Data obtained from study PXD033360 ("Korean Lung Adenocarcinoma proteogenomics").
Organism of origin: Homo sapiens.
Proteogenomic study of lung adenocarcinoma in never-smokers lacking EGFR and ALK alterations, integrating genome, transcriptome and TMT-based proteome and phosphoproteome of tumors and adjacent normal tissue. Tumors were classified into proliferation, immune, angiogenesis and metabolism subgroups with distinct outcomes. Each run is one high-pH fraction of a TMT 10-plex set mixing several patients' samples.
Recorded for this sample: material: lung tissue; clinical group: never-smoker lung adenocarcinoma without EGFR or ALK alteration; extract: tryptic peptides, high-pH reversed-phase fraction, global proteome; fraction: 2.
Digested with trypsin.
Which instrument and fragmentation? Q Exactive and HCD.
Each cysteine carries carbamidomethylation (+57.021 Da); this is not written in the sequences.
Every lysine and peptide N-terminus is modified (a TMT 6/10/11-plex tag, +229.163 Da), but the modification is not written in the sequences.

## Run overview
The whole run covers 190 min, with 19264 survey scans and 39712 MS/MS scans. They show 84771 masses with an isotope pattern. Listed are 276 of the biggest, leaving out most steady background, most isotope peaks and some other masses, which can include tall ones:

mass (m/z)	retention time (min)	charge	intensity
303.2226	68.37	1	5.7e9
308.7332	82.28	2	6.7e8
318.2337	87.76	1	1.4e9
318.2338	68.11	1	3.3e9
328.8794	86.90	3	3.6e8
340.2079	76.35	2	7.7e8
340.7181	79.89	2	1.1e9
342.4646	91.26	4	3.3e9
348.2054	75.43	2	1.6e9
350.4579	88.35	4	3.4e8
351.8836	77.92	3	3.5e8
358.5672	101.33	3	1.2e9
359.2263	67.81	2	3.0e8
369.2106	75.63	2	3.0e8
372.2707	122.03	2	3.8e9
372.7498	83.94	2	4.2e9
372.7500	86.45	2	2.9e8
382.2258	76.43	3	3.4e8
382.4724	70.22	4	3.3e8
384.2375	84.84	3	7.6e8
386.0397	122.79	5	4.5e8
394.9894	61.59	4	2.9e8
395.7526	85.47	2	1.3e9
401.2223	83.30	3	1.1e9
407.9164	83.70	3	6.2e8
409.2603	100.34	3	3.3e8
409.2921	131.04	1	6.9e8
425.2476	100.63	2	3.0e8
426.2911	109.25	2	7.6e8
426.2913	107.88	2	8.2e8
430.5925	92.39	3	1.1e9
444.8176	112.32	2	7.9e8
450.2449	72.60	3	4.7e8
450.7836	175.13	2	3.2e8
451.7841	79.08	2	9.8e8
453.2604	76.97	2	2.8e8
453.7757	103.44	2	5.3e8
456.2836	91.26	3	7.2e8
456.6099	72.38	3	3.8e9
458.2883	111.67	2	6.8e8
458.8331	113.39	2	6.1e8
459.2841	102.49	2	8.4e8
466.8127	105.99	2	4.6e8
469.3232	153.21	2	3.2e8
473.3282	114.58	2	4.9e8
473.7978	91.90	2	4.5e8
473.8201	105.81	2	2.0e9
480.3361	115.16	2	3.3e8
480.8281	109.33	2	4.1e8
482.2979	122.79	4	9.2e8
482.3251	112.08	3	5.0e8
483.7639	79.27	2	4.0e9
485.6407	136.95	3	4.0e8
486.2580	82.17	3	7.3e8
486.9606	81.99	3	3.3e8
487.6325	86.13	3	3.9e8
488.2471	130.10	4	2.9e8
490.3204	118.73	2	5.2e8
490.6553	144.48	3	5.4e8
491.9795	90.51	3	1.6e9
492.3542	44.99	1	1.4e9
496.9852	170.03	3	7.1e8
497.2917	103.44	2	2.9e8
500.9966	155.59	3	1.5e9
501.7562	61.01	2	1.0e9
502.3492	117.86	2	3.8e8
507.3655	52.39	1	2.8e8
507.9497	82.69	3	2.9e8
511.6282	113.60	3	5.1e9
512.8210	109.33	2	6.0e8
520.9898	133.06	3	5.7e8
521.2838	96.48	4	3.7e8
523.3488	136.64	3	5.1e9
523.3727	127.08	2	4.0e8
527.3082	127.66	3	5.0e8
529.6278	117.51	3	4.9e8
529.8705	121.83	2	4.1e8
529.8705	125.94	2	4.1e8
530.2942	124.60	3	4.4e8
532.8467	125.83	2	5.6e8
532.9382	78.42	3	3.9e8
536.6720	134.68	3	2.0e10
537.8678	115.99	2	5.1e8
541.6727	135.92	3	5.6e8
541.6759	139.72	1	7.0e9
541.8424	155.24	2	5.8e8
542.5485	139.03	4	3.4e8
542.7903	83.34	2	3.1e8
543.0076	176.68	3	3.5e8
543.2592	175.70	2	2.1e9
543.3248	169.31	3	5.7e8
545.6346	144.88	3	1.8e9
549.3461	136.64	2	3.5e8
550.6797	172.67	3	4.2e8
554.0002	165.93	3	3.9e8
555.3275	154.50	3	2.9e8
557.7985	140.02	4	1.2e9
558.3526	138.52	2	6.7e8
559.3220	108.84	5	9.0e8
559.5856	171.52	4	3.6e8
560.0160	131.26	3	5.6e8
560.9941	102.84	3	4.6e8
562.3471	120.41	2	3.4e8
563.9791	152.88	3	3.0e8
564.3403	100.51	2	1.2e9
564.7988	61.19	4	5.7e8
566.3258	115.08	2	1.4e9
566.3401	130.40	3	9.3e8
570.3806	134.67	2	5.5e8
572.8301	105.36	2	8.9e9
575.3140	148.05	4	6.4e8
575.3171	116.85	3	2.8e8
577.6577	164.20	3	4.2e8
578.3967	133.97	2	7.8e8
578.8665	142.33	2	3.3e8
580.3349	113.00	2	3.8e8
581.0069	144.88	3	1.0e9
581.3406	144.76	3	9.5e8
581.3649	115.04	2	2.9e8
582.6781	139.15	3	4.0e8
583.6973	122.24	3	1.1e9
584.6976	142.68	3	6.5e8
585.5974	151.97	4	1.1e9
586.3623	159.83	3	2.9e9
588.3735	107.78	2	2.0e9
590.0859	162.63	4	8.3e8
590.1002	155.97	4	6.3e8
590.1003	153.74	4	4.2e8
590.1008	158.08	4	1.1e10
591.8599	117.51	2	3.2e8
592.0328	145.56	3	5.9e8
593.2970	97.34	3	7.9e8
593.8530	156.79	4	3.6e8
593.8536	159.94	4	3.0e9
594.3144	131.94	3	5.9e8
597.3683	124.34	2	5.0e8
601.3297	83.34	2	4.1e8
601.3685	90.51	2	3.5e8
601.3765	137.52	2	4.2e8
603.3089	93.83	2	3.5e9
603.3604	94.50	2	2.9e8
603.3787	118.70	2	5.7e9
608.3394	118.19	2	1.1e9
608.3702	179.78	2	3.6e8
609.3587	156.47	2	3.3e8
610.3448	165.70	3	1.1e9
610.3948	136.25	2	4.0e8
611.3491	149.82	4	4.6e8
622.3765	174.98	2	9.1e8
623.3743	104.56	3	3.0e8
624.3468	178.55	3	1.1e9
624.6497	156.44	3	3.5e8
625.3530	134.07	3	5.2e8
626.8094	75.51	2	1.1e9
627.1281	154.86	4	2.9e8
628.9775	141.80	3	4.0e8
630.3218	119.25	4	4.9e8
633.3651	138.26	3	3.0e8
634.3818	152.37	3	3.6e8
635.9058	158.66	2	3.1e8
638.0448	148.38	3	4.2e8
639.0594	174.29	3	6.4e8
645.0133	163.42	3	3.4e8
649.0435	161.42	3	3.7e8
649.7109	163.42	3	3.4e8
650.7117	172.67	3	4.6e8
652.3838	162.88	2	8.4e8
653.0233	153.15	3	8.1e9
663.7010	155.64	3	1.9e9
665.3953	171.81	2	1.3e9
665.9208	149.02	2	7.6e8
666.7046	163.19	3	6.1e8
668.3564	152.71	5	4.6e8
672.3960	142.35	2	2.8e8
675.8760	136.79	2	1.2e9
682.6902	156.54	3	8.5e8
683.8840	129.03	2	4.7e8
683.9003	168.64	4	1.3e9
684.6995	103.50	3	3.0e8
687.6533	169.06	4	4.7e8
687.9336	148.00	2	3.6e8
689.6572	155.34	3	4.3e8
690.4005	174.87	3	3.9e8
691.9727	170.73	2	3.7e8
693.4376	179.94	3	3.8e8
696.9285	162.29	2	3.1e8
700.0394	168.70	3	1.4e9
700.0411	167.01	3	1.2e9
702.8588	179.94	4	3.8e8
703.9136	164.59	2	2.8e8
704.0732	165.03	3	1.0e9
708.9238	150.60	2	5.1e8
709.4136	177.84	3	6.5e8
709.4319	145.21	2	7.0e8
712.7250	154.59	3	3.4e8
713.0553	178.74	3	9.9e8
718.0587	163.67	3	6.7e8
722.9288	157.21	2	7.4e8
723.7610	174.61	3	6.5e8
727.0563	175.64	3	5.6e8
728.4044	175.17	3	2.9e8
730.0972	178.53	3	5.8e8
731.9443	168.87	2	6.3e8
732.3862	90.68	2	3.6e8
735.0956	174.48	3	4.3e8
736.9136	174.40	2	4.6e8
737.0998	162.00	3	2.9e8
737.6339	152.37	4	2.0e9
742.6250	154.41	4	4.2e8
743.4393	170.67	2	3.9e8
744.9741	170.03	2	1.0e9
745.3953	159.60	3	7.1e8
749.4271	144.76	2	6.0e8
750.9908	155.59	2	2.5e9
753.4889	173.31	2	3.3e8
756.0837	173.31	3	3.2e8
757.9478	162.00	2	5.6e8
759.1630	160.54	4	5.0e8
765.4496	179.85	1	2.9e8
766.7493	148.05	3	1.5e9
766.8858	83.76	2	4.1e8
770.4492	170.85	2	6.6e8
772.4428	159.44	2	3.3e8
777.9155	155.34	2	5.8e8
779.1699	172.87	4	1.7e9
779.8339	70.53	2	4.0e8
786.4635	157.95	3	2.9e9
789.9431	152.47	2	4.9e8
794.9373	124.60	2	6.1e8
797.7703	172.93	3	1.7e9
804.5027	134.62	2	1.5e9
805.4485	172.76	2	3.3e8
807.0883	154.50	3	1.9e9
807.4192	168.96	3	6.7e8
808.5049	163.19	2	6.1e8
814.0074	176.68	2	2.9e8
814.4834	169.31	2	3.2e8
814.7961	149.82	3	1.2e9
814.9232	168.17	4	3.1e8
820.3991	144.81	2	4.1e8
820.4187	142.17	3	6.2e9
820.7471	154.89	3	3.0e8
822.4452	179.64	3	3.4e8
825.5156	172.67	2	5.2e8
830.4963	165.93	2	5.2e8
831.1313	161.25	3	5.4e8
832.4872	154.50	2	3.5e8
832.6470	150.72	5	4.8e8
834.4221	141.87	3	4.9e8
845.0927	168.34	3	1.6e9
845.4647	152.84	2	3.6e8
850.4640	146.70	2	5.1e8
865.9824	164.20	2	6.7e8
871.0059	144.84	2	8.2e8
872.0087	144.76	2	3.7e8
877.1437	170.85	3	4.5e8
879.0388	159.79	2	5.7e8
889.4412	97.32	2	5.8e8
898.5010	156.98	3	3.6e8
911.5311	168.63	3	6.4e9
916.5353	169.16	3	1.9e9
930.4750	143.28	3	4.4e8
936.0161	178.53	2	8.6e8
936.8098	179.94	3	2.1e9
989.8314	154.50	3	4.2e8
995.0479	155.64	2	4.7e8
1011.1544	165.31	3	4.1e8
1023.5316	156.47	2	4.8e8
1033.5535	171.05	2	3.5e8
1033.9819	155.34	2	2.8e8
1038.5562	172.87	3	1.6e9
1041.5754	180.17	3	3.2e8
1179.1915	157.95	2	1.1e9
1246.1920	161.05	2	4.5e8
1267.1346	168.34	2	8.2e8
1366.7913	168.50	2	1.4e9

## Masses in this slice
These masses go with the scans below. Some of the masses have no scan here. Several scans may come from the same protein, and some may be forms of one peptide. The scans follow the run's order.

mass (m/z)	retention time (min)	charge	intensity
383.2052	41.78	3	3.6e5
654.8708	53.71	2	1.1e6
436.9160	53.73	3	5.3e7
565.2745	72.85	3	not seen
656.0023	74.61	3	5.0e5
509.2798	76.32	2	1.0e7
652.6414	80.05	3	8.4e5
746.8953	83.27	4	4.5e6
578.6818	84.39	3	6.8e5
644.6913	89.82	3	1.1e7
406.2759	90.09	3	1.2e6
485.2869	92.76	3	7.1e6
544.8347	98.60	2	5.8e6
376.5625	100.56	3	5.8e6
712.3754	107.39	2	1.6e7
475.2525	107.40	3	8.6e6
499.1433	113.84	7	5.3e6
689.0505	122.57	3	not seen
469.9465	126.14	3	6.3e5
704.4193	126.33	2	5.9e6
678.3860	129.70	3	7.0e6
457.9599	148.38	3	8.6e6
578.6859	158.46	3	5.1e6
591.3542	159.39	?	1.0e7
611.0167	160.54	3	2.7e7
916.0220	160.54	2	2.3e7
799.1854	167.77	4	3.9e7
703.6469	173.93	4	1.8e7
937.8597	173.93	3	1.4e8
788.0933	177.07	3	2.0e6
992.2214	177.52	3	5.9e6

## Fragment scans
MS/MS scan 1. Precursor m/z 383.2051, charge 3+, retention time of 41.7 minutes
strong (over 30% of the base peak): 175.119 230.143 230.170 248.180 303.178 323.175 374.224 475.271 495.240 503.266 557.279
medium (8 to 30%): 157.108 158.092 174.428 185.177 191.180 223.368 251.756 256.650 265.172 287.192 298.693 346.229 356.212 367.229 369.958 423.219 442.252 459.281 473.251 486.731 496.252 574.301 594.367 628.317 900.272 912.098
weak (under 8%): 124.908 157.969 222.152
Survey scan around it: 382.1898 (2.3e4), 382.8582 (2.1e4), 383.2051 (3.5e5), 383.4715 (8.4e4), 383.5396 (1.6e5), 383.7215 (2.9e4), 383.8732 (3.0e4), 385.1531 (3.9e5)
Annotation: 175.119 -> y1, 303.178 -> y2, 459.281 -> y3, 230.143 -> y3++, 323.175 -> y5++, 287.192 -> b1, 374.224 -> b2, 503.266 -> b3, 574.301 -> b4, 423.219 -> b6++, 157.108 -> y1-H2O, 158.092 -> y1-NH3, 442.252 -> y3-NH3, 557.279 -> y4-NH3, 628.317 -> y5-NH3, 356.212 -> b2-H2O, 346.229 -> a2, 475.271 -> a3, 230.170 -> tag ion
Proposed peptides:
  GSEADRQR, probability 99%
Source protein: Methionine--tRNA ligase, cytoplasmic (MARS1, P56192)

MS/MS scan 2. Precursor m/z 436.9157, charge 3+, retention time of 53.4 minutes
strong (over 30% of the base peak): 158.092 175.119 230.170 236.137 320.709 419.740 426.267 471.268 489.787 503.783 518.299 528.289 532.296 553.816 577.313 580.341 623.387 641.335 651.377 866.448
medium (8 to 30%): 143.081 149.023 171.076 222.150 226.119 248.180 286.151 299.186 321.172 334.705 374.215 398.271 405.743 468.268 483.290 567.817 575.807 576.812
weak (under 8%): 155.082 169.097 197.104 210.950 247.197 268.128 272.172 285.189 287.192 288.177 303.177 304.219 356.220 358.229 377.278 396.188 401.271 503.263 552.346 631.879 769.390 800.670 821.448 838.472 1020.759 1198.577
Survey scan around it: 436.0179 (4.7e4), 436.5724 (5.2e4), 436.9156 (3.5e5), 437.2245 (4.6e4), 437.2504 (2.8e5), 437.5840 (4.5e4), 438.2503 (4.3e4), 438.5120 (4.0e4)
Annotation: 175.119 -> y1, 303.177 -> y3, 374.215 -> y4, 471.268 -> y5, 236.137 -> y5++, 528.289 -> y6, 641.335 -> y7, 321.172 -> y7++, 769.390 -> y9, 866.448 -> y10, 287.192 -> b1, 222.150 -> b2++, 299.186 -> b4++, 334.705 -> b5++, 838.472 -> b7, 419.740 -> b7++, 468.268 -> b8++, 503.783 -> b9++, 532.296 -> b10++, 567.817 -> b11++, 158.092 -> y1-NH3, 286.151 -> y3-NH3, 503.263 -> y11-NH3++, 426.267 -> b2-NH3, 580.341 -> b4-NH3, 651.377 -> b5-NH3, 821.448 -> b7-NH3, 143.081 -> internal P[Oxidation]G-CO, 155.082 -> internal PG, 169.097 -> internal PA, 171.076 -> internal P[Oxidation]G, 226.119 -> internal PGA, 268.128 -> internal P[Oxidation]GP, 396.188 -> internal PGAP[Oxidation]G, 230.170 -> tag ion
Proposed peptides:
  GRPGAP[Oxidation]GPAGAR, probability 90%
Source protein: Collagen alpha-1(I) chain (COL1A1, P02452)

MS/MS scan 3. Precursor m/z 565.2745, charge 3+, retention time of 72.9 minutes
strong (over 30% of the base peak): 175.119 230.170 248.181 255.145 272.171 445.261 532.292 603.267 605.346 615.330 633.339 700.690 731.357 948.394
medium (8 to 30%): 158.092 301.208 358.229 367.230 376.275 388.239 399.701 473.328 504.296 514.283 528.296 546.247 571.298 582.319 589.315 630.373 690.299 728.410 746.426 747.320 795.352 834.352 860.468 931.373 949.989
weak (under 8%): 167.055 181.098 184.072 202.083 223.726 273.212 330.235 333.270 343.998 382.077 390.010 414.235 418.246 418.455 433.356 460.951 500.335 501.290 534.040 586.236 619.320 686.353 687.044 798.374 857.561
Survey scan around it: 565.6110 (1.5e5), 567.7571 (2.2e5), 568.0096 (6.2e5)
Annotation: 175.119 -> y1, 272.171 -> y2, 546.247 -> y4, 603.267 -> y5, 690.299 -> y6, 747.320 -> y7, 834.352 -> y8, 948.394 -> y9, 301.208 -> b1, 388.239 -> b2, 445.261 -> b3, 532.292 -> b4, 633.339 -> b5, 746.426 -> b6, 860.468 -> b7, 158.092 -> y1-NH3, 255.145 -> y2-NH3, 586.236 -> y5-NH3, 931.373 -> y9-NH3, 514.283 -> b4-H2O, 615.330 -> b5-H2O, 728.410 -> b6-H2O, 273.212 -> a1, 504.296 -> a4, 605.346 -> a5, 184.072 -> internal NS-H2O, 202.083 -> internal NS, 230.170 -> tag ion
Proposed peptides:
  ASGSTLNSGSGNCPR, probability 99%
Source protein: DDB1- and CUL4-associated factor 5 (DCAF5, Q96JK2)

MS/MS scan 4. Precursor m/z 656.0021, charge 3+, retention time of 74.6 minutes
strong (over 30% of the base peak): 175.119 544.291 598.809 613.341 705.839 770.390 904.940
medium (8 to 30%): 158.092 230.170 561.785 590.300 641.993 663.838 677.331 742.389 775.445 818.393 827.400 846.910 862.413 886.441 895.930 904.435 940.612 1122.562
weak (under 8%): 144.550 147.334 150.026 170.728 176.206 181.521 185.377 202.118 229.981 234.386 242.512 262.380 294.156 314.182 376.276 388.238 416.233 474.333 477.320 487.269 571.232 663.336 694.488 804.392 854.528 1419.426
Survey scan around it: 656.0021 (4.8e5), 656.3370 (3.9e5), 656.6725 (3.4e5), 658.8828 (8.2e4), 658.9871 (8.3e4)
Annotation: 175.119 -> y1, 613.341 -> y6, 742.389 -> y7, 886.441 -> y9, 598.809 -> y12++, 663.336 -> y13++, 416.233 -> b2, 487.269 -> b3, 544.291 -> b4, 770.390 -> b6, 827.400 -> b7, 677.331 -> b12++, 705.839 -> b13++, 818.393 -> b15++, 846.910 -> b16++, 158.092 -> y1-NH3, 314.182 -> y3-NH3, 1122.562 -> y11-NH3, 561.785 -> y11-NH3++, 590.300 -> y12-NH3++, 388.238 -> a2, 230.170 -> tag ion, 663.838 -> y13++ M+1
Proposed peptides:
  GEAGPQ[Deamidated]GPRGSEGPQGVR, probability 99%
Source protein: Collagen alpha-1(I) chain (COL1A1, P02452)

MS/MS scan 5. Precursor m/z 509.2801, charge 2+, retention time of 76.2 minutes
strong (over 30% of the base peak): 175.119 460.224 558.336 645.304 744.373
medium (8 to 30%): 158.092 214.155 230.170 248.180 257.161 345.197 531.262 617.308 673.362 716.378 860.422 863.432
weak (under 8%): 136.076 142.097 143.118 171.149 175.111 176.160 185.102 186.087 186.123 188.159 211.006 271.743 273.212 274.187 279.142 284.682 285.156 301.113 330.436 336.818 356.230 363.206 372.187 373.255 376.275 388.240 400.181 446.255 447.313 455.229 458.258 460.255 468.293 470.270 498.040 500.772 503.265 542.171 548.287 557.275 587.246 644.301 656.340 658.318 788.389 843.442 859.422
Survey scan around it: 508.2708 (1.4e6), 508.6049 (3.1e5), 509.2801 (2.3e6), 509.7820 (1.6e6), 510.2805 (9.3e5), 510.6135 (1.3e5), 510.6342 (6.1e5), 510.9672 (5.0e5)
Annotation: 175.119 -> y1, 274.187 -> y2, 373.255 -> y3, 558.336 -> y5, 673.362 -> y6, 345.197 -> b1, 460.224 -> b2, 531.262 -> b3, 645.304 -> b4, 744.373 -> b5, 843.442 -> b6, 158.092 -> y1-NH3, 257.161 -> y2-NH3, 356.230 -> y3-NH3, 470.270 -> y4-NH3, 656.340 -> y6-NH3, 503.265 -> a3, 617.308 -> a4, 716.378 -> a5, 500.772 -> parent-NH3++, 186.087 -> internal AN, 285.156 -> internal ANV, 301.113 -> internal DAN, 400.181 -> internal DANV, 230.170 -> tag ion
Proposed peptides:
  DDANVVR, probability 99%
Source protein: Collagen alpha-1(I) chain (COL1A1, P02452)

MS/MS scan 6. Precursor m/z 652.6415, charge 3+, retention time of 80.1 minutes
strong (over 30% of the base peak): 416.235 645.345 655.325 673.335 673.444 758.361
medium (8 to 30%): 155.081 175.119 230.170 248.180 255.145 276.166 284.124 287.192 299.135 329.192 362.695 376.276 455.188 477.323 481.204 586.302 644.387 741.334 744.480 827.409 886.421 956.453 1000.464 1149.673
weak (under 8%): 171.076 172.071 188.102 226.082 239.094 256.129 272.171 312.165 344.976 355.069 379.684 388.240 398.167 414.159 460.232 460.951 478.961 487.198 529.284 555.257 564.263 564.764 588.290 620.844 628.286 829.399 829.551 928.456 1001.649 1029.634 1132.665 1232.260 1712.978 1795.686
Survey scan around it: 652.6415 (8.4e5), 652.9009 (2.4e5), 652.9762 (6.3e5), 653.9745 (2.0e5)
Annotation: 175.119 -> y1, 272.171 -> y2, 329.192 -> y3, 460.232 -> y4, 588.290 -> y5, 758.361 -> y7, 379.684 -> y7++, 829.399 -> y8, 886.421 -> y9, 1000.464 -> y10, 287.192 -> b1, 416.235 -> b2, 529.284 -> b3, 586.302 -> b4, 673.335 -> b5, 827.409 -> b7, 956.453 -> b8, 255.145 -> y2-NH3, 312.165 -> y3-NH3, 628.286 -> y6-NH3, 741.334 -> y7-NH3, 655.325 -> b5-H2O, 388.240 -> a2, 645.345 -> a5, 928.456 -> a8, 155.081 -> internal PG, 171.076 -> internal P[Oxidation]G, 172.071 -> internal NG, 284.124 -> internal PGE, 299.135 -> internal P[Oxidation]GQ, 398.167 -> internal PGEN, 455.188 -> internal PGENG, 487.198 -> internal P[Oxidation]GQMG, 230.170 -> tag ion
Proposed peptides:
  GEP[Oxidation]GSPGENGAP[Oxidation]GQMGPR, probability 75%
Source protein: Collagen alpha-1(I) chain (COL1A1, P02452), if the peptide is right

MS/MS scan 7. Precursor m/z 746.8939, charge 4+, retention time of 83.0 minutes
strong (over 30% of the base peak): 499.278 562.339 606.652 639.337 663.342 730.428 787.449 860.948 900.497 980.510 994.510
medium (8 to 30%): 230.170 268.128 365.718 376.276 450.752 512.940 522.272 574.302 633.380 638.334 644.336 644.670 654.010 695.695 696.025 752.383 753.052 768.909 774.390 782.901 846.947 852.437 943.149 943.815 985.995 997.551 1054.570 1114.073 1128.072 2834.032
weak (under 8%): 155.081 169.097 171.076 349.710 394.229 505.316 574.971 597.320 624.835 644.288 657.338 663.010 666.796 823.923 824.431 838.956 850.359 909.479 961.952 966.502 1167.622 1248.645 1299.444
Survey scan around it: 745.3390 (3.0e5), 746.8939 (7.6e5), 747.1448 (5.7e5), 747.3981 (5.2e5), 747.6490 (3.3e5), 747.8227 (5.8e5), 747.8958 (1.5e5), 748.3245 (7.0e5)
Annotation: 376.276 -> y1, 505.316 -> y2, 562.339 -> y3, 633.380 -> y4, 730.428 -> y5, 365.718 -> y5++, 787.449 -> y6, 394.229 -> y6++, 900.497 -> y7, 450.752 -> y7++, 997.551 -> y8, 499.278 -> y8++, 1054.570 -> y9, 1167.622 -> y10, 782.901 -> b14++, 522.272 -> b14+++, 860.948 -> b16++, 574.302 -> b16+++, 909.479 -> b17++, 606.652 -> b17+++, 644.336 -> b18+++, 994.510 -> b19++, 663.342 -> b19+++, 695.695 -> b20+++, 1128.072 -> b22++, 752.383 -> b22+++, 624.835 -> b11-NH3++, 774.390 -> b14-NH3++, 823.923 -> b15-NH3++, 852.437 -> b16-NH3++, 985.995 -> b19-NH3++, 155.081 -> internal GP, 169.097 -> internal PA, 171.076 -> internal P[Oxidation]G, 268.128 -> internal GPP[Oxidation], 230.170 -> tag ion, 644.670 -> b18+++ M+1, 696.025 -> b20+++ M+1, 824.431 -> b15-NH3++ M+1
Proposed peptides:
  GPRGETGPAGRP[Oxidation]GEVGPP[Oxidation]GPP[Oxidation]GPAGEK, probability 75%
Source protein: Collagen alpha-1(I) chain (COL1A1, P02452), if the peptide is right

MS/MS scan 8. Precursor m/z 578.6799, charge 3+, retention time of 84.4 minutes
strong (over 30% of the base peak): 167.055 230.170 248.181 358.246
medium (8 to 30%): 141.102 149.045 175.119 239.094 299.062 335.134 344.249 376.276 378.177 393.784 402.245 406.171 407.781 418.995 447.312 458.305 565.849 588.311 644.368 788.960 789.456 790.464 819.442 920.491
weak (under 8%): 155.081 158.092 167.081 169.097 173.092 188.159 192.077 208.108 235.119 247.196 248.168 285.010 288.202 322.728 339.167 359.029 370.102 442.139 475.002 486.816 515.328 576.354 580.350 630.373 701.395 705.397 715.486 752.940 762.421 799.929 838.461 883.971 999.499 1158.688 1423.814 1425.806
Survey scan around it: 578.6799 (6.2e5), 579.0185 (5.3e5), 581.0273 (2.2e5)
Annotation: 376.276 -> y1, 447.312 -> y2, 576.354 -> y3, 705.397 -> y4, 762.421 -> y5, 819.442 -> y6, 920.491 -> y7, 322.728 -> b2++, 715.486 -> b3, 358.246 -> b3++, 407.781 -> b4++, 458.305 -> b5++, 486.816 -> b6++, 515.328 -> b7++, 1158.688 -> b8, 644.368 -> b9++, 230.170 -> tag ion
Proposed peptides:
  KGAVTGGEEAK, probability 90%
Source protein: Chromodomain-helicase-DNA-binding protein 2 (CHD2, O14647)

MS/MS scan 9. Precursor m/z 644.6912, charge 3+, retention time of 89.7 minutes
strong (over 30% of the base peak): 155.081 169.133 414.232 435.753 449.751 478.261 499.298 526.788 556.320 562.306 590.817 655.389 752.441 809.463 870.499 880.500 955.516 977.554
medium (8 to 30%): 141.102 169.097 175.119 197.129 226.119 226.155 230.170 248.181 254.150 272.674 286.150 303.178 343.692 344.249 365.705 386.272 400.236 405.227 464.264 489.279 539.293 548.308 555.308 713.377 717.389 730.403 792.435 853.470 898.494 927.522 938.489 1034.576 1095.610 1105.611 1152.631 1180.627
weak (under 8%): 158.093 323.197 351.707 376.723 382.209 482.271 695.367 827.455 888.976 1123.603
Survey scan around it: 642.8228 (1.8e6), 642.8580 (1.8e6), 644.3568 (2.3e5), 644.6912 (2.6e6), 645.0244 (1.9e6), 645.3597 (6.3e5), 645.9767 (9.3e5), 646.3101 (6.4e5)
Annotation: 175.119 -> y1, 303.178 -> y3, 499.298 -> y5, 556.320 -> y6, 655.389 -> y7, 752.441 -> y8, 376.723 -> y8++, 809.463 -> y9, 880.500 -> y10, 977.554 -> y11, 489.279 -> y11++, 1034.576 -> y12, 1105.611 -> y13, 386.272 -> b1, 730.403 -> b5, 365.705 -> b5++, 827.455 -> b6, 414.232 -> b6++, 898.494 -> b7, 449.751 -> b7++, 955.516 -> b8, 478.261 -> b8++, 526.788 -> b9++, 1123.603 -> b10, 562.306 -> b10++, 1180.627 -> b11, 590.817 -> b11++, 717.389 -> b14++, 158.093 -> y1-NH3, 286.150 -> y3-NH3, 482.271 -> y5-NH3, 539.293 -> y6-NH3, 792.435 -> y9-NH3, 555.308 -> b3-NH3, 713.377 -> b5-NH3, 405.227 -> b6-H2O++, 938.489 -> b8-NH3, 870.499 -> a7, 927.522 -> a8, 1095.610 -> a10, 1152.631 -> a11, 141.102 -> internal PA-CO, 155.081 -> internal GP, 169.097 -> internal PA, 169.133 -> internal PV-CO, 197.129 -> internal PV, 226.119 -> internal GPA, 254.150 -> internal GPV, 230.170 -> tag ion
Proposed peptides:
  RGETGPAGPAGPVGPVGAR, probability 99%
Source protein: Collagen alpha-1(I) chain (COL1A1, P02452)

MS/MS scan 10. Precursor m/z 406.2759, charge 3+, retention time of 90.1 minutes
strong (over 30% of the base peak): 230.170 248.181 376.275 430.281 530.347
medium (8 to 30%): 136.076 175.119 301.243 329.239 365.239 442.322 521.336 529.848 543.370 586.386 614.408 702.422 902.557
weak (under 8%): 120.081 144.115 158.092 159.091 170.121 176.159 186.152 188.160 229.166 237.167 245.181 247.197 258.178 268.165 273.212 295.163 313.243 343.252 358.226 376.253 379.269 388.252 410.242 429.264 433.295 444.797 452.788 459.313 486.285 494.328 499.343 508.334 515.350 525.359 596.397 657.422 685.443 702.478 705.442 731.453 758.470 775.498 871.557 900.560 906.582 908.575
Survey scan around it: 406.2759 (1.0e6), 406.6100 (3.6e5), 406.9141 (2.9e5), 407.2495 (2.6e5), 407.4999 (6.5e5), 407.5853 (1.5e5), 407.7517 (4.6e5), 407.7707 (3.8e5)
Annotation: 376.275 -> y1, 775.498 -> y5, 388.252 -> y5++, 444.797 -> y6++, 329.239 -> b1, 442.322 -> b2, 543.370 -> b3, 614.408 -> b4, 685.443 -> b5, 515.350 -> y2-NH3, 258.178 -> y2-NH3++, 586.386 -> y3-NH3, 657.422 -> y4-NH3, 758.470 -> y5-NH3, 871.557 -> y6-NH3, 525.359 -> b3-H2O, 596.397 -> b4-H2O, 301.243 -> a1, 230.170 -> tag ion
Proposed peptides:
  VLTAARK, probability 95%
Source protein: Peroxisomal 2,4-dienoyl-CoA reductase [(3E)-enoyl-CoA-producing] (DECR2, Q9NUI1)

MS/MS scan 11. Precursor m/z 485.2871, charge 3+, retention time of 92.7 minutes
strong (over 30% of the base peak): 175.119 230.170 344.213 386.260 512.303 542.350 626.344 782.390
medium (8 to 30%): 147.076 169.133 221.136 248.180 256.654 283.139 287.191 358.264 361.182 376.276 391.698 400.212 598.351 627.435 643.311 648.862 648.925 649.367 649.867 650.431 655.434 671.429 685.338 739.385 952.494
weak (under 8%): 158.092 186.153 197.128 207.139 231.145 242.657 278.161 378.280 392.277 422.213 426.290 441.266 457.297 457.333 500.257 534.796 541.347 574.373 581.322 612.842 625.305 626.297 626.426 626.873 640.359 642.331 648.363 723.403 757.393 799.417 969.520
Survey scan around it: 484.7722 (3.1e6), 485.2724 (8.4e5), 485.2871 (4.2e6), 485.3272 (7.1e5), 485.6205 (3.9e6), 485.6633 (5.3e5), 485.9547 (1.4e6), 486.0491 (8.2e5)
Annotation: 175.119 -> y1, 361.182 -> y3, 799.417 -> y7, 400.212 -> y7++, 969.520 -> y9, 534.796 -> y10++, 287.191 -> b1, 386.260 -> b2, 542.350 -> b4, 655.434 -> b5, 158.092 -> y1-NH3, 500.257 -> y4-NH3, 685.338 -> y6-NH3, 782.390 -> y7-NH3, 391.698 -> y7-NH3++, 952.494 -> y9-NH3, 358.264 -> a2, 457.333 -> a3, 627.435 -> a5, 283.139 -> internal PGQ, 625.305 -> internal PGQRGE, 230.170 -> tag ion
Proposed peptides:
  GVVGLPGQRGER, probability 99%
Source protein: Collagen alpha-1(I) chain (COL1A1, P02452)

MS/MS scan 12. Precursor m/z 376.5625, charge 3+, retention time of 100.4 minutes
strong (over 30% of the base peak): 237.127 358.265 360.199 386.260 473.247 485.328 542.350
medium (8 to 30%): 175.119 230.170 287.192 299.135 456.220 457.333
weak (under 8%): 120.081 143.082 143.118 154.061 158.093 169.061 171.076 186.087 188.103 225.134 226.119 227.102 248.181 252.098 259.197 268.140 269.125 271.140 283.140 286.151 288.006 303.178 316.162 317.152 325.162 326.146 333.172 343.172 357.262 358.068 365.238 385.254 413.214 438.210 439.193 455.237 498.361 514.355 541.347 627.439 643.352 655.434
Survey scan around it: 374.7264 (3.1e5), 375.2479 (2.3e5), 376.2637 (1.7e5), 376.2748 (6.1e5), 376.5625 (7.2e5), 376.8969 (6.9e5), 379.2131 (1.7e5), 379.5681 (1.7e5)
Against scan 11, this peptide measures about 326.17 Da lighter. Recurring here: that scan's b1, b2, b4, b5 and y1. Shifted by that mass, divided by the ion's charge: scan 11's y7 to 473.247 (y4 here), y7++ to 237.127 (y4++ here), y9 to 643.352 (y6 here).
Annotation: 175.119 -> y1, 303.178 -> y2, 360.199 -> y3, 473.247 -> y4, 237.127 -> y4++, 643.352 -> y6, 287.192 -> b1, 386.260 -> b2, 485.328 -> b3, 542.350 -> b4, 655.434 -> b5, 158.093 -> y1-NH3, 286.151 -> y2-NH3, 343.172 -> y3-NH3, 455.237 -> y4-H2O, 456.220 -> y4-NH3, 259.197 -> a1, 358.265 -> a2, 457.333 -> a3, 514.355 -> a4, 627.439 -> a5, 143.082 -> internal P[Oxidation]G-CO, 171.076 -> internal P[Oxidation]G, 186.087 -> internal GQ, 299.135 -> internal P[Oxidation]GQ, 230.170 -> tag ion
Proposed peptides:
  GVVGLP[Oxidation]GQR, probability 90%
Source protein: Collagen alpha-1(I) chain (COL1A1, P02452)

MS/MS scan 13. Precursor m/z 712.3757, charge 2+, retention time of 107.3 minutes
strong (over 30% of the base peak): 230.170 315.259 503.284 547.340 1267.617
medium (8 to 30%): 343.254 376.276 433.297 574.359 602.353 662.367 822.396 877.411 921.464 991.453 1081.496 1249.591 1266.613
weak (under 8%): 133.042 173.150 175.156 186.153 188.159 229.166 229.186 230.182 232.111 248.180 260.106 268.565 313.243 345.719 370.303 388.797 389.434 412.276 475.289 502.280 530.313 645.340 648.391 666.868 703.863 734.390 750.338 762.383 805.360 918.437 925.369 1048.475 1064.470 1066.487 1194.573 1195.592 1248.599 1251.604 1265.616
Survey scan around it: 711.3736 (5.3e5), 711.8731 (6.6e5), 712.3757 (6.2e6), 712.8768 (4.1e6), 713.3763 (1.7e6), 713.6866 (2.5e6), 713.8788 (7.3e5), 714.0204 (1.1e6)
Annotation: 376.276 -> y1, 433.297 -> y2, 547.340 -> y3, 662.367 -> y4, 822.396 -> y5, 921.464 -> y6, 1081.496 -> y7, 343.254 -> b1, 503.284 -> b2, 602.353 -> b3, 762.383 -> b4, 877.411 -> b5, 991.453 -> b6, 1048.475 -> b7, 530.313 -> y3-NH3, 645.340 -> y4-NH3, 1064.470 -> y7-NH3, 315.259 -> a1, 475.289 -> a2, 574.359 -> a3, 734.390 -> a4, 703.863 -> parent-NH3++, 232.111 -> internal CV-CO, 260.106 -> internal CV, 133.042 -> immonium C(cam), 230.170 -> tag ion
Proposed peptides:
  ICVCDNGK, probability 99%
Source protein: Collagen alpha-1(I) chain (COL1A1, P02452)

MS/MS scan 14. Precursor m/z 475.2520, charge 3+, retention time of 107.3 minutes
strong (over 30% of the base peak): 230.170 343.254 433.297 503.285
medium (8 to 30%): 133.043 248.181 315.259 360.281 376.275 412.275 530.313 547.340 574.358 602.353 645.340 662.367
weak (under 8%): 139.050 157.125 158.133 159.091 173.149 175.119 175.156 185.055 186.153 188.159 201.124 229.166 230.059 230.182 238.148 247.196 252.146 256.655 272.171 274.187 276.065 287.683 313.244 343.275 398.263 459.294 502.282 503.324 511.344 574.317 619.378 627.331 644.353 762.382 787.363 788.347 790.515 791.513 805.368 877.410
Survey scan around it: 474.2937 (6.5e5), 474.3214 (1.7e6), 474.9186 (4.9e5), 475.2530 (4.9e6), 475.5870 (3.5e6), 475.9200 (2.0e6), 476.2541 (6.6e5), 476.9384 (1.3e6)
Same neutral mass as scan 13, in a different charge state and at about the same time. Recurring here: scan 13's b2, b3, b4, b5, y1, y2, y3 and y4.
Annotation: 376.275 -> y1, 433.297 -> y2, 547.340 -> y3, 662.367 -> y4, 343.254 -> b1, 503.285 -> b2, 602.353 -> b3, 762.382 -> b4, 877.410 -> b5, 530.313 -> y3-NH3, 644.353 -> y4-H2O, 645.340 -> y4-NH3, 805.368 -> y5-NH3, 315.259 -> a1, 574.358 -> a3, 276.065 -> internal CD, 133.043 -> immonium C(cam), 230.170 -> tag ion
Proposed peptides:
  ICVCDNGK, probability 99%
Source protein: Collagen alpha-1(I) chain (COL1A1, P02452)

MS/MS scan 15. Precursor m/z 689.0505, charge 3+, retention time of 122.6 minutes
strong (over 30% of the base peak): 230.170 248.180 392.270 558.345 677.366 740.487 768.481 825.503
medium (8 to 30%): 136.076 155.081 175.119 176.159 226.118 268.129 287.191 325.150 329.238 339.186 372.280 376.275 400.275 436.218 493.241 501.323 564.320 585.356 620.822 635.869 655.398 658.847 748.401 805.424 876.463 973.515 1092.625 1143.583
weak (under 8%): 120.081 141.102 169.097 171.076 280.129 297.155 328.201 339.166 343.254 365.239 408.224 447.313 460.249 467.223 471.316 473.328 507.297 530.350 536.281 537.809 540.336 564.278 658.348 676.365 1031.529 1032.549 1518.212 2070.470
Annotation: none made
Proposed peptides: not identified

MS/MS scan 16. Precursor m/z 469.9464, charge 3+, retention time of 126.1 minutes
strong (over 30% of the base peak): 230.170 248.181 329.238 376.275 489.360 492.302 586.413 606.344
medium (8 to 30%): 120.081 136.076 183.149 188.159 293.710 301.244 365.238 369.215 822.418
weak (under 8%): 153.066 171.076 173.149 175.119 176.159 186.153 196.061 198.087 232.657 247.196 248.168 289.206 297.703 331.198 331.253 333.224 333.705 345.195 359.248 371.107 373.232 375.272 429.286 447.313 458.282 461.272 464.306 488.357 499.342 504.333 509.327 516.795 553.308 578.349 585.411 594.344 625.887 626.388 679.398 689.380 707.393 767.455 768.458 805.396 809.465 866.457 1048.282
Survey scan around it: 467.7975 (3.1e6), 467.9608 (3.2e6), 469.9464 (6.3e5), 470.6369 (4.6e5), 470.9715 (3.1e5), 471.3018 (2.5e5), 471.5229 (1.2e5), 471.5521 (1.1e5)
Annotation: 376.275 -> y1, 489.360 -> y2, 586.413 -> y3, 293.710 -> y3++, 329.238 -> b1, 492.302 -> b2, 606.344 -> b3, 707.393 -> b4, 822.418 -> b5, 359.248 -> y1-NH3, 689.380 -> b4-H2O, 805.396 -> b5-NH3, 301.244 -> a1, 464.306 -> a2, 578.349 -> a3, 679.398 -> a4, 136.076 -> immonium Y, 230.170 -> tag ion
Proposed peptides:
  VYNTDPLK, probability 99%
Source protein: WD repeat domain phosphoinositide-interacting protein 3 (WDR45B, Q5MNZ6)

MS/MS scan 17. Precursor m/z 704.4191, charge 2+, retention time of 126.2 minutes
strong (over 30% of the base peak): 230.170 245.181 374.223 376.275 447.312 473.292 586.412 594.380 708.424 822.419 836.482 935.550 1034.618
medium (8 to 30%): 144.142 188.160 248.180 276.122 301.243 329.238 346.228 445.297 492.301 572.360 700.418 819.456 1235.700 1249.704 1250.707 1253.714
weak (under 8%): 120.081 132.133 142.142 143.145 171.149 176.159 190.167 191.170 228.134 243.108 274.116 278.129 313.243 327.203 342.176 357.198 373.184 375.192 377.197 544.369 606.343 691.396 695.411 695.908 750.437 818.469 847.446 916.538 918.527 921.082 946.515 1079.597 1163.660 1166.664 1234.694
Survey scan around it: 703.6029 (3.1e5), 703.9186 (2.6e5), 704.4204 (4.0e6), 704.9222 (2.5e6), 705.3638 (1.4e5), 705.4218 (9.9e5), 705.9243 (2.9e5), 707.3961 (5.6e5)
Same neutral mass as scan 16, in a different charge state and at about the same time. Recurring here: scan 16's b1, b2, b3, b5, y1 and y3.
Annotation: 376.275 -> y1, 586.412 -> y3, 916.538 -> y6, 1079.597 -> y7, 329.238 -> b1, 492.301 -> b2, 606.343 -> b3, 822.419 -> b5, 301.243 -> a1, 695.411 -> parent-H2O++, 695.908 -> parent-NH3++, 230.170 -> tag ion
Proposed peptides:
  VYNTDPLK, probability 90%
Source protein: WD repeat domain phosphoinositide-interacting protein 3 (WDR45B, Q5MNZ6)

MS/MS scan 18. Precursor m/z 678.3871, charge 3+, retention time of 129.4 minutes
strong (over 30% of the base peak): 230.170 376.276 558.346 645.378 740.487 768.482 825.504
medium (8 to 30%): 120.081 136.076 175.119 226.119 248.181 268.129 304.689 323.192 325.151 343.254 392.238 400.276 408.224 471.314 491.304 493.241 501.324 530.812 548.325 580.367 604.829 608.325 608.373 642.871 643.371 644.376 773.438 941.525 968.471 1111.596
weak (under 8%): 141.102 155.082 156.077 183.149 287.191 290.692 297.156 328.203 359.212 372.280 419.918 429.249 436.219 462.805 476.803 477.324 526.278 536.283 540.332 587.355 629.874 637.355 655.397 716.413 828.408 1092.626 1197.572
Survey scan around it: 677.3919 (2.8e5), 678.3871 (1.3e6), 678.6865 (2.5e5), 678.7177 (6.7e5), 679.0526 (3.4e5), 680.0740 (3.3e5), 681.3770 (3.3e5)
Annotation: 376.276 -> y1, 491.304 -> y2, 548.325 -> y3, 645.378 -> y4, 323.192 -> y4++, 716.413 -> y5, 773.438 -> y6, 941.525 -> y8, 1111.596 -> y10, 604.829 -> y11++, 287.191 -> b1, 400.276 -> b2, 501.324 -> b3, 558.346 -> b4, 655.397 -> b5, 768.482 -> b6, 825.504 -> b7, 1092.626 -> b10, 540.332 -> b4-H2O, 372.280 -> a2, 740.487 -> a6, 155.082 -> internal GP, 226.119 -> internal GPA, 268.129 -> internal GPP[Oxidation], 297.156 -> internal PAGA, 325.151 -> internal GPP[Oxidation]G, 436.219 -> internal PP[Oxidation]GPA, 493.241 -> internal PP[Oxidation]GPAG, 230.170 -> tag ion
Proposed peptides:
  GLTGPIGPP[Oxidation]GPAGAPGDK, probability 75%
Source protein: Collagen alpha-1(I) chain (COL1A1, P02452), if the peptide is right

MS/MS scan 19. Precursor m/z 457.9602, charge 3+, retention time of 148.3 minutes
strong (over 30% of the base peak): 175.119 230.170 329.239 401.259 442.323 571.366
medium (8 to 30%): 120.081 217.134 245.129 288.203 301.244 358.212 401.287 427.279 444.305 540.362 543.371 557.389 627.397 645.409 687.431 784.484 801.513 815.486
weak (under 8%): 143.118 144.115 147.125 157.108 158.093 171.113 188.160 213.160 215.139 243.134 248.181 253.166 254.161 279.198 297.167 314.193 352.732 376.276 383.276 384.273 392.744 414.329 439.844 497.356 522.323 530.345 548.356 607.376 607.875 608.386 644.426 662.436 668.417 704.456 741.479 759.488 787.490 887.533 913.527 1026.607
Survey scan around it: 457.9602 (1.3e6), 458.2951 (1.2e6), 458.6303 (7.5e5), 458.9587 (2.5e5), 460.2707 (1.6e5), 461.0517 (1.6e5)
Annotation: 175.119 -> y1, 444.305 -> y3, 557.389 -> y4, 279.198 -> y4++, 704.456 -> y5, 352.732 -> y5++, 801.513 -> y6, 401.259 -> y6++, 522.323 -> y8++, 329.239 -> b1, 442.323 -> b2, 571.366 -> b3, 668.417 -> b4, 815.486 -> b5, 157.108 -> y1-H2O, 158.093 -> y1-NH3, 314.193 -> y2-NH3, 427.279 -> y3-NH3, 540.362 -> y4-NH3, 687.431 -> y5-NH3, 784.484 -> y6-NH3, 392.744 -> y6-NH3++, 913.527 -> y7-NH3, 1026.607 -> y8-NH3, 301.244 -> a1, 414.329 -> a2, 543.371 -> a3, 787.490 -> a5, 215.139 -> internal LE-CO, 217.134 -> internal PF-CO, 243.134 -> internal LE, 245.129 -> internal PF, 358.212 -> internal PFL, 383.276 -> internal LLR, 530.345 -> internal FLLR, 627.397 -> internal PFLLR, 120.081 -> immonium F, 230.170 -> tag ion
Proposed peptides:
  VLEPFLLRR, probability 99%
Source protein: Chromodomain-helicase-DNA-binding protein 2 (CHD2, O14647)

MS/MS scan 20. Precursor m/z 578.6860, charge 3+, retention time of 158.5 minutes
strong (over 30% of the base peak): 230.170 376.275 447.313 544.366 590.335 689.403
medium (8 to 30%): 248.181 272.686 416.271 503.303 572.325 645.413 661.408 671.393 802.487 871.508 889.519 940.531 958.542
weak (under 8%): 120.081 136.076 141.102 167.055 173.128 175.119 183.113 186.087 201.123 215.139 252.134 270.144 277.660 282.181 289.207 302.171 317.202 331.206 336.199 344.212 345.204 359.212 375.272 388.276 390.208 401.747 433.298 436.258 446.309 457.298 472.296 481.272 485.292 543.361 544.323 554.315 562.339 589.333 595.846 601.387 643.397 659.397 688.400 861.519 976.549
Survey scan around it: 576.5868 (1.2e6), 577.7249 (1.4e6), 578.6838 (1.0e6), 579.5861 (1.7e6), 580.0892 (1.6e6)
Annotation: 376.275 -> y1, 447.313 -> y2, 544.366 -> y3, 272.686 -> y3++, 645.413 -> y4, 317.202 -> b1, 416.271 -> b2, 503.303 -> b3, 590.335 -> b4, 689.403 -> b5, 802.487 -> b6, 889.519 -> b7, 976.549 -> b8, 485.292 -> b3-H2O, 572.325 -> b4-H2O, 671.393 -> b5-H2O, 871.508 -> b7-H2O, 958.542 -> b8-H2O, 289.207 -> a1, 388.276 -> a2, 562.339 -> a4, 661.408 -> a5, 861.519 -> a7, 173.128 -> internal LS-CO, 183.113 -> internal LS-H2O, 201.123 -> internal LS, 215.139 -> internal LT, 252.134 -> internal TPA-H2O, 270.144 -> internal TPA, 302.171 -> internal SLT, 230.170 -> tag ion
Proposed peptides:
  SVSSVLSSLTPAK, probability 99%
Source protein: Metastasis-associated protein MTA1 (MTA1, Q13330)

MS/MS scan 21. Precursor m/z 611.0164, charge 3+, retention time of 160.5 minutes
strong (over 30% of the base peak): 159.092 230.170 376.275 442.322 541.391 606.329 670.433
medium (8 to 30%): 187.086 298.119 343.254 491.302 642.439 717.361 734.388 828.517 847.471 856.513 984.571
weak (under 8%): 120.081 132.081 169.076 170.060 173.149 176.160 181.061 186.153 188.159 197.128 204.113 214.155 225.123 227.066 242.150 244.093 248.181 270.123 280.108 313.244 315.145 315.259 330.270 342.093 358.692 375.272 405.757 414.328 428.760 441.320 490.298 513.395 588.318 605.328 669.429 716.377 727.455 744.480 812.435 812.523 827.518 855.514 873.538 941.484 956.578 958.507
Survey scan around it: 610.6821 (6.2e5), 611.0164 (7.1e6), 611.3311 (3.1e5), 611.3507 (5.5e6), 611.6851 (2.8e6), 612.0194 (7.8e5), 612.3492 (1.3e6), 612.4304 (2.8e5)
Annotation: 376.275 -> y1, 491.302 -> y2, 606.329 -> y3, 734.388 -> y4, 847.471 -> y5, 343.254 -> b1, 442.322 -> b2, 541.391 -> b3, 670.433 -> b4, 856.513 -> b5, 984.571 -> b6, 588.318 -> y3-H2O, 716.377 -> y4-H2O, 717.361 -> y4-NH3, 358.692 -> y4-H2O++, 958.507 -> y6-NH3, 315.259 -> a1, 414.328 -> a2, 513.395 -> a3, 642.439 -> a4, 828.517 -> a5, 956.578 -> a6, 214.155 -> internal QL-CO, 242.150 -> internal QL, 244.093 -> internal QD, 315.145 -> internal WQ, 159.092 -> immonium W, 230.170 -> tag ion
Proposed peptides:
  LVVEWQLQDDK, probability 99%
Source protein: NPC intracellular cholesterol transporter 2 (NPC2, P61916)

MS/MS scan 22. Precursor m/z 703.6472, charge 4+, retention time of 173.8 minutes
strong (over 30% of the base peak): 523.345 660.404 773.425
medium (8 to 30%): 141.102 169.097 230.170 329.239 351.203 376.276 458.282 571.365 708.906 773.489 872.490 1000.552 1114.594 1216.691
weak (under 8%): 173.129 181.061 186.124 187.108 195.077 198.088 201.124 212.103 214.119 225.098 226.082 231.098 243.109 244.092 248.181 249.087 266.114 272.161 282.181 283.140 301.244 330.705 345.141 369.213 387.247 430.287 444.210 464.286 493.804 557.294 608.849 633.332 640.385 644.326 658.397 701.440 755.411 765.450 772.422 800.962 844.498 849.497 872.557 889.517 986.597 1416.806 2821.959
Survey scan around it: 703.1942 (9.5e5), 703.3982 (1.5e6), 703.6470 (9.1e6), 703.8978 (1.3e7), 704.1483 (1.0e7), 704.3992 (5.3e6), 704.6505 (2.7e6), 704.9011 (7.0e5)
Annotation: 376.276 -> y1, 523.345 -> y2, 660.404 -> y3, 330.705 -> y3++, 773.489 -> y4, 387.247 -> y4++, 872.557 -> y5, 986.597 -> y6, 493.804 -> y6++, 1216.691 -> y8, 608.849 -> y8++, 1416.806 -> y10, 708.906 -> y10++, 765.450 -> y11++, 800.962 -> y12++, 849.497 -> y13++, 329.239 -> b1, 458.282 -> b2, 571.365 -> b3, 658.397 -> b4, 773.425 -> b5, 872.490 -> b6, 1000.552 -> b7, 1114.594 -> b8, 640.385 -> b4-H2O, 755.411 -> b5-H2O, 301.244 -> a1, 430.287 -> a2, 844.498 -> a6, 141.102 -> internal PA-CO, 169.097 -> internal PA, 173.129 -> internal LS-CO, 186.124 -> internal NV-CO, 201.124 -> internal LS, 212.103 -> internal NP, 214.119 -> internal NV, 226.082 -> internal EN-H2O, 231.098 -> internal TE, 243.109 -> internal QN, 244.092 -> internal EN, 272.161 -> internal AIS, 282.181 -> internal PAI, 283.140 -> internal NPA, 345.141 -> internal TEN, 369.213 -> internal PAIS, 444.210 -> internal TENV, 230.170 -> tag ion
Proposed peptides:
  VELSDVQNPAISITENVLHFK, probability 99%
Source protein: Very-long-chain (3R)-3-hydroxyacyl-CoA dehydratase 3 (HACD3, Q9P035)

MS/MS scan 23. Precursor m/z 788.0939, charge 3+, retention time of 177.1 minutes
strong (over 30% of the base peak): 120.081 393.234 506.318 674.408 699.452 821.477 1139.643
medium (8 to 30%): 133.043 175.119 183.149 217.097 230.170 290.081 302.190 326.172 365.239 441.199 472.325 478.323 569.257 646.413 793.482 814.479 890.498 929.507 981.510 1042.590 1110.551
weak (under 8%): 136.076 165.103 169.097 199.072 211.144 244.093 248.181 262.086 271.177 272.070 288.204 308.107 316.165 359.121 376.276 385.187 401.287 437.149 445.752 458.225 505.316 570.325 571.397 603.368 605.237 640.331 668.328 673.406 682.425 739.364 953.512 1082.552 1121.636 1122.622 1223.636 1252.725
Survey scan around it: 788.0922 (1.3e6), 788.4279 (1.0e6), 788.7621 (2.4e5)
Annotation: 175.119 -> y1, 288.204 -> y2, 401.287 -> y3, 472.325 -> y4, 571.397 -> y5, 699.452 -> y6, 814.479 -> y7, 929.507 -> y8, 1042.590 -> y9, 1139.643 -> y10, 570.325 -> y10++, 1252.725 -> y11, 393.234 -> b1, 506.318 -> b2, 603.368 -> b3, 674.408 -> b4, 821.477 -> b5, 981.510 -> b6, 1110.551 -> b7, 1223.636 -> b8, 271.177 -> y2-NH3, 682.425 -> y6-NH3, 1121.636 -> y10-H2O, 1122.622 -> y10-NH3, 365.239 -> a1, 478.323 -> a2, 646.413 -> a4, 793.482 -> a5, 953.512 -> a6, 1082.552 -> a7, 169.097 -> internal PA, 183.149 -> internal IP-CO, 211.144 -> internal IP, 244.093 -> internal DQ, 262.086 -> internal CE-CO, 272.070 -> internal CE-H2O, 290.081 -> internal CE, 308.107 -> internal FC, 316.165 -> internal PAF, 326.172 -> internal PLD, 359.121 -> internal DDQ, 437.149 -> internal FCE, 441.199 -> internal PLDD, 569.257 -> internal PLDDQ, 605.237 -> internal PAFCE, 668.328 -> internal PLDDQV, 120.081 -> immonium F, 133.043 -> immonium C(cam), 136.076 -> immonium Y, 230.170 -> tag ion
Proposed peptides:
  YIPAFCELPLDDQVALLR, probability 99%
Source protein: Hepatocyte nuclear factor 4-alpha (HNF4A, P41235) (or a close relative)

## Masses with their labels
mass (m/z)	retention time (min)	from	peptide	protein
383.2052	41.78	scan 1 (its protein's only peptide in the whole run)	GSEADRQR	MARS1 (rests on one peptide)
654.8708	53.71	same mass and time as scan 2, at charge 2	GRPGAP[Oxidation]GPAGAR	COL1A1
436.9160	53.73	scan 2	GRPGAP[Oxidation]GPAGAR	COL1A1
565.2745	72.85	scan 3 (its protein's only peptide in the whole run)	ASGSTLNSGSGNCPR	DCAF5 (rests on one peptide)
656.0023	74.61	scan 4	GEAGPQ[Deamidated]GPRGSEGPQGVR	COL1A1
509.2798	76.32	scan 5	DDANVVR	COL1A1
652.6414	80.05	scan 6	GEP[Oxidation]GSPGENGAP[Oxidation]GQMGPR (uncertain)	COL1A1, if the peptide is right
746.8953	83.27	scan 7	GPRGETGPAGRP[Oxidation]GEVGPP[Oxidation]GPP[Oxidation]GPAGEK (uncertain)	COL1A1, if the peptide is right
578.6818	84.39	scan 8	KGAVTGGEEAK	CHD2
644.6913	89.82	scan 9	RGETGPAGPAGPVGPVGAR	COL1A1
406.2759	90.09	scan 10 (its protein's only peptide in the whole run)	VLTAARK	DECR2 (rests on one peptide)
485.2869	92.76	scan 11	GVVGLPGQRGER	COL1A1
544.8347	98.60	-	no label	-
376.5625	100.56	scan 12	GVVGLP[Oxidation]GQR	COL1A1
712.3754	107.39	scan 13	ICVCDNGK	COL1A1
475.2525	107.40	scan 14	ICVCDNGK	COL1A1
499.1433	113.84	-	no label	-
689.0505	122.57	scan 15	no label	-
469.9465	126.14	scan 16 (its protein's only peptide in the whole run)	VYNTDPLK	WDR45B (rests on one peptide)
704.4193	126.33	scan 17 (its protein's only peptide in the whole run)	VYNTDPLK	WDR45B (rests on one peptide)
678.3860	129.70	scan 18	GLTGPIGPP[Oxidation]GPAGAPGDK (uncertain)	COL1A1, if the peptide is right
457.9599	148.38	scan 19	VLEPFLLRR	CHD2
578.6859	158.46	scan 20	SVSSVLSSLTPAK	MTA1
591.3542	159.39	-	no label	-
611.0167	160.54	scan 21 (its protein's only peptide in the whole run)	LVVEWQLQDDK	NPC2 (rests on one peptide)
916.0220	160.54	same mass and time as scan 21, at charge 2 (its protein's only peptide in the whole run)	LVVEWQLQDDK	NPC2 (rests on one peptide)
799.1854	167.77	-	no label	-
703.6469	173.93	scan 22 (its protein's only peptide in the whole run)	VELSDVQNPAISITENVLHFK	HACD3 (rests on one peptide)
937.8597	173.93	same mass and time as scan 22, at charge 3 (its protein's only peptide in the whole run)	VELSDVQNPAISITENVLHFK	HACD3 (rests on one peptide)
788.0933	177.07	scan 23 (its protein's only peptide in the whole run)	YIPAFCELPLDDQVALLR	HNF4A (or a close relative) (rests on one peptide)
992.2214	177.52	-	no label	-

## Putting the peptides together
- Scans 2, 4, 5, 9, 11, 12, 13 and 14: 7 peptides of Collagen alpha-1(I) chain (COL1A1, P02452). These scans cover residues 60-67, 311-322, 353-370, 959-970, 1066-1084 and 1219-1225 of its 1464 residues. Scans 6, 7 and 18 may belong here too.
- Scans 8 and 19: 2 peptides of Chromodomain-helicase-DNA-binding protein 2 (CHD2, O14647). These scans cover residues 692-700 and 1328-1338 of its 1828 residues.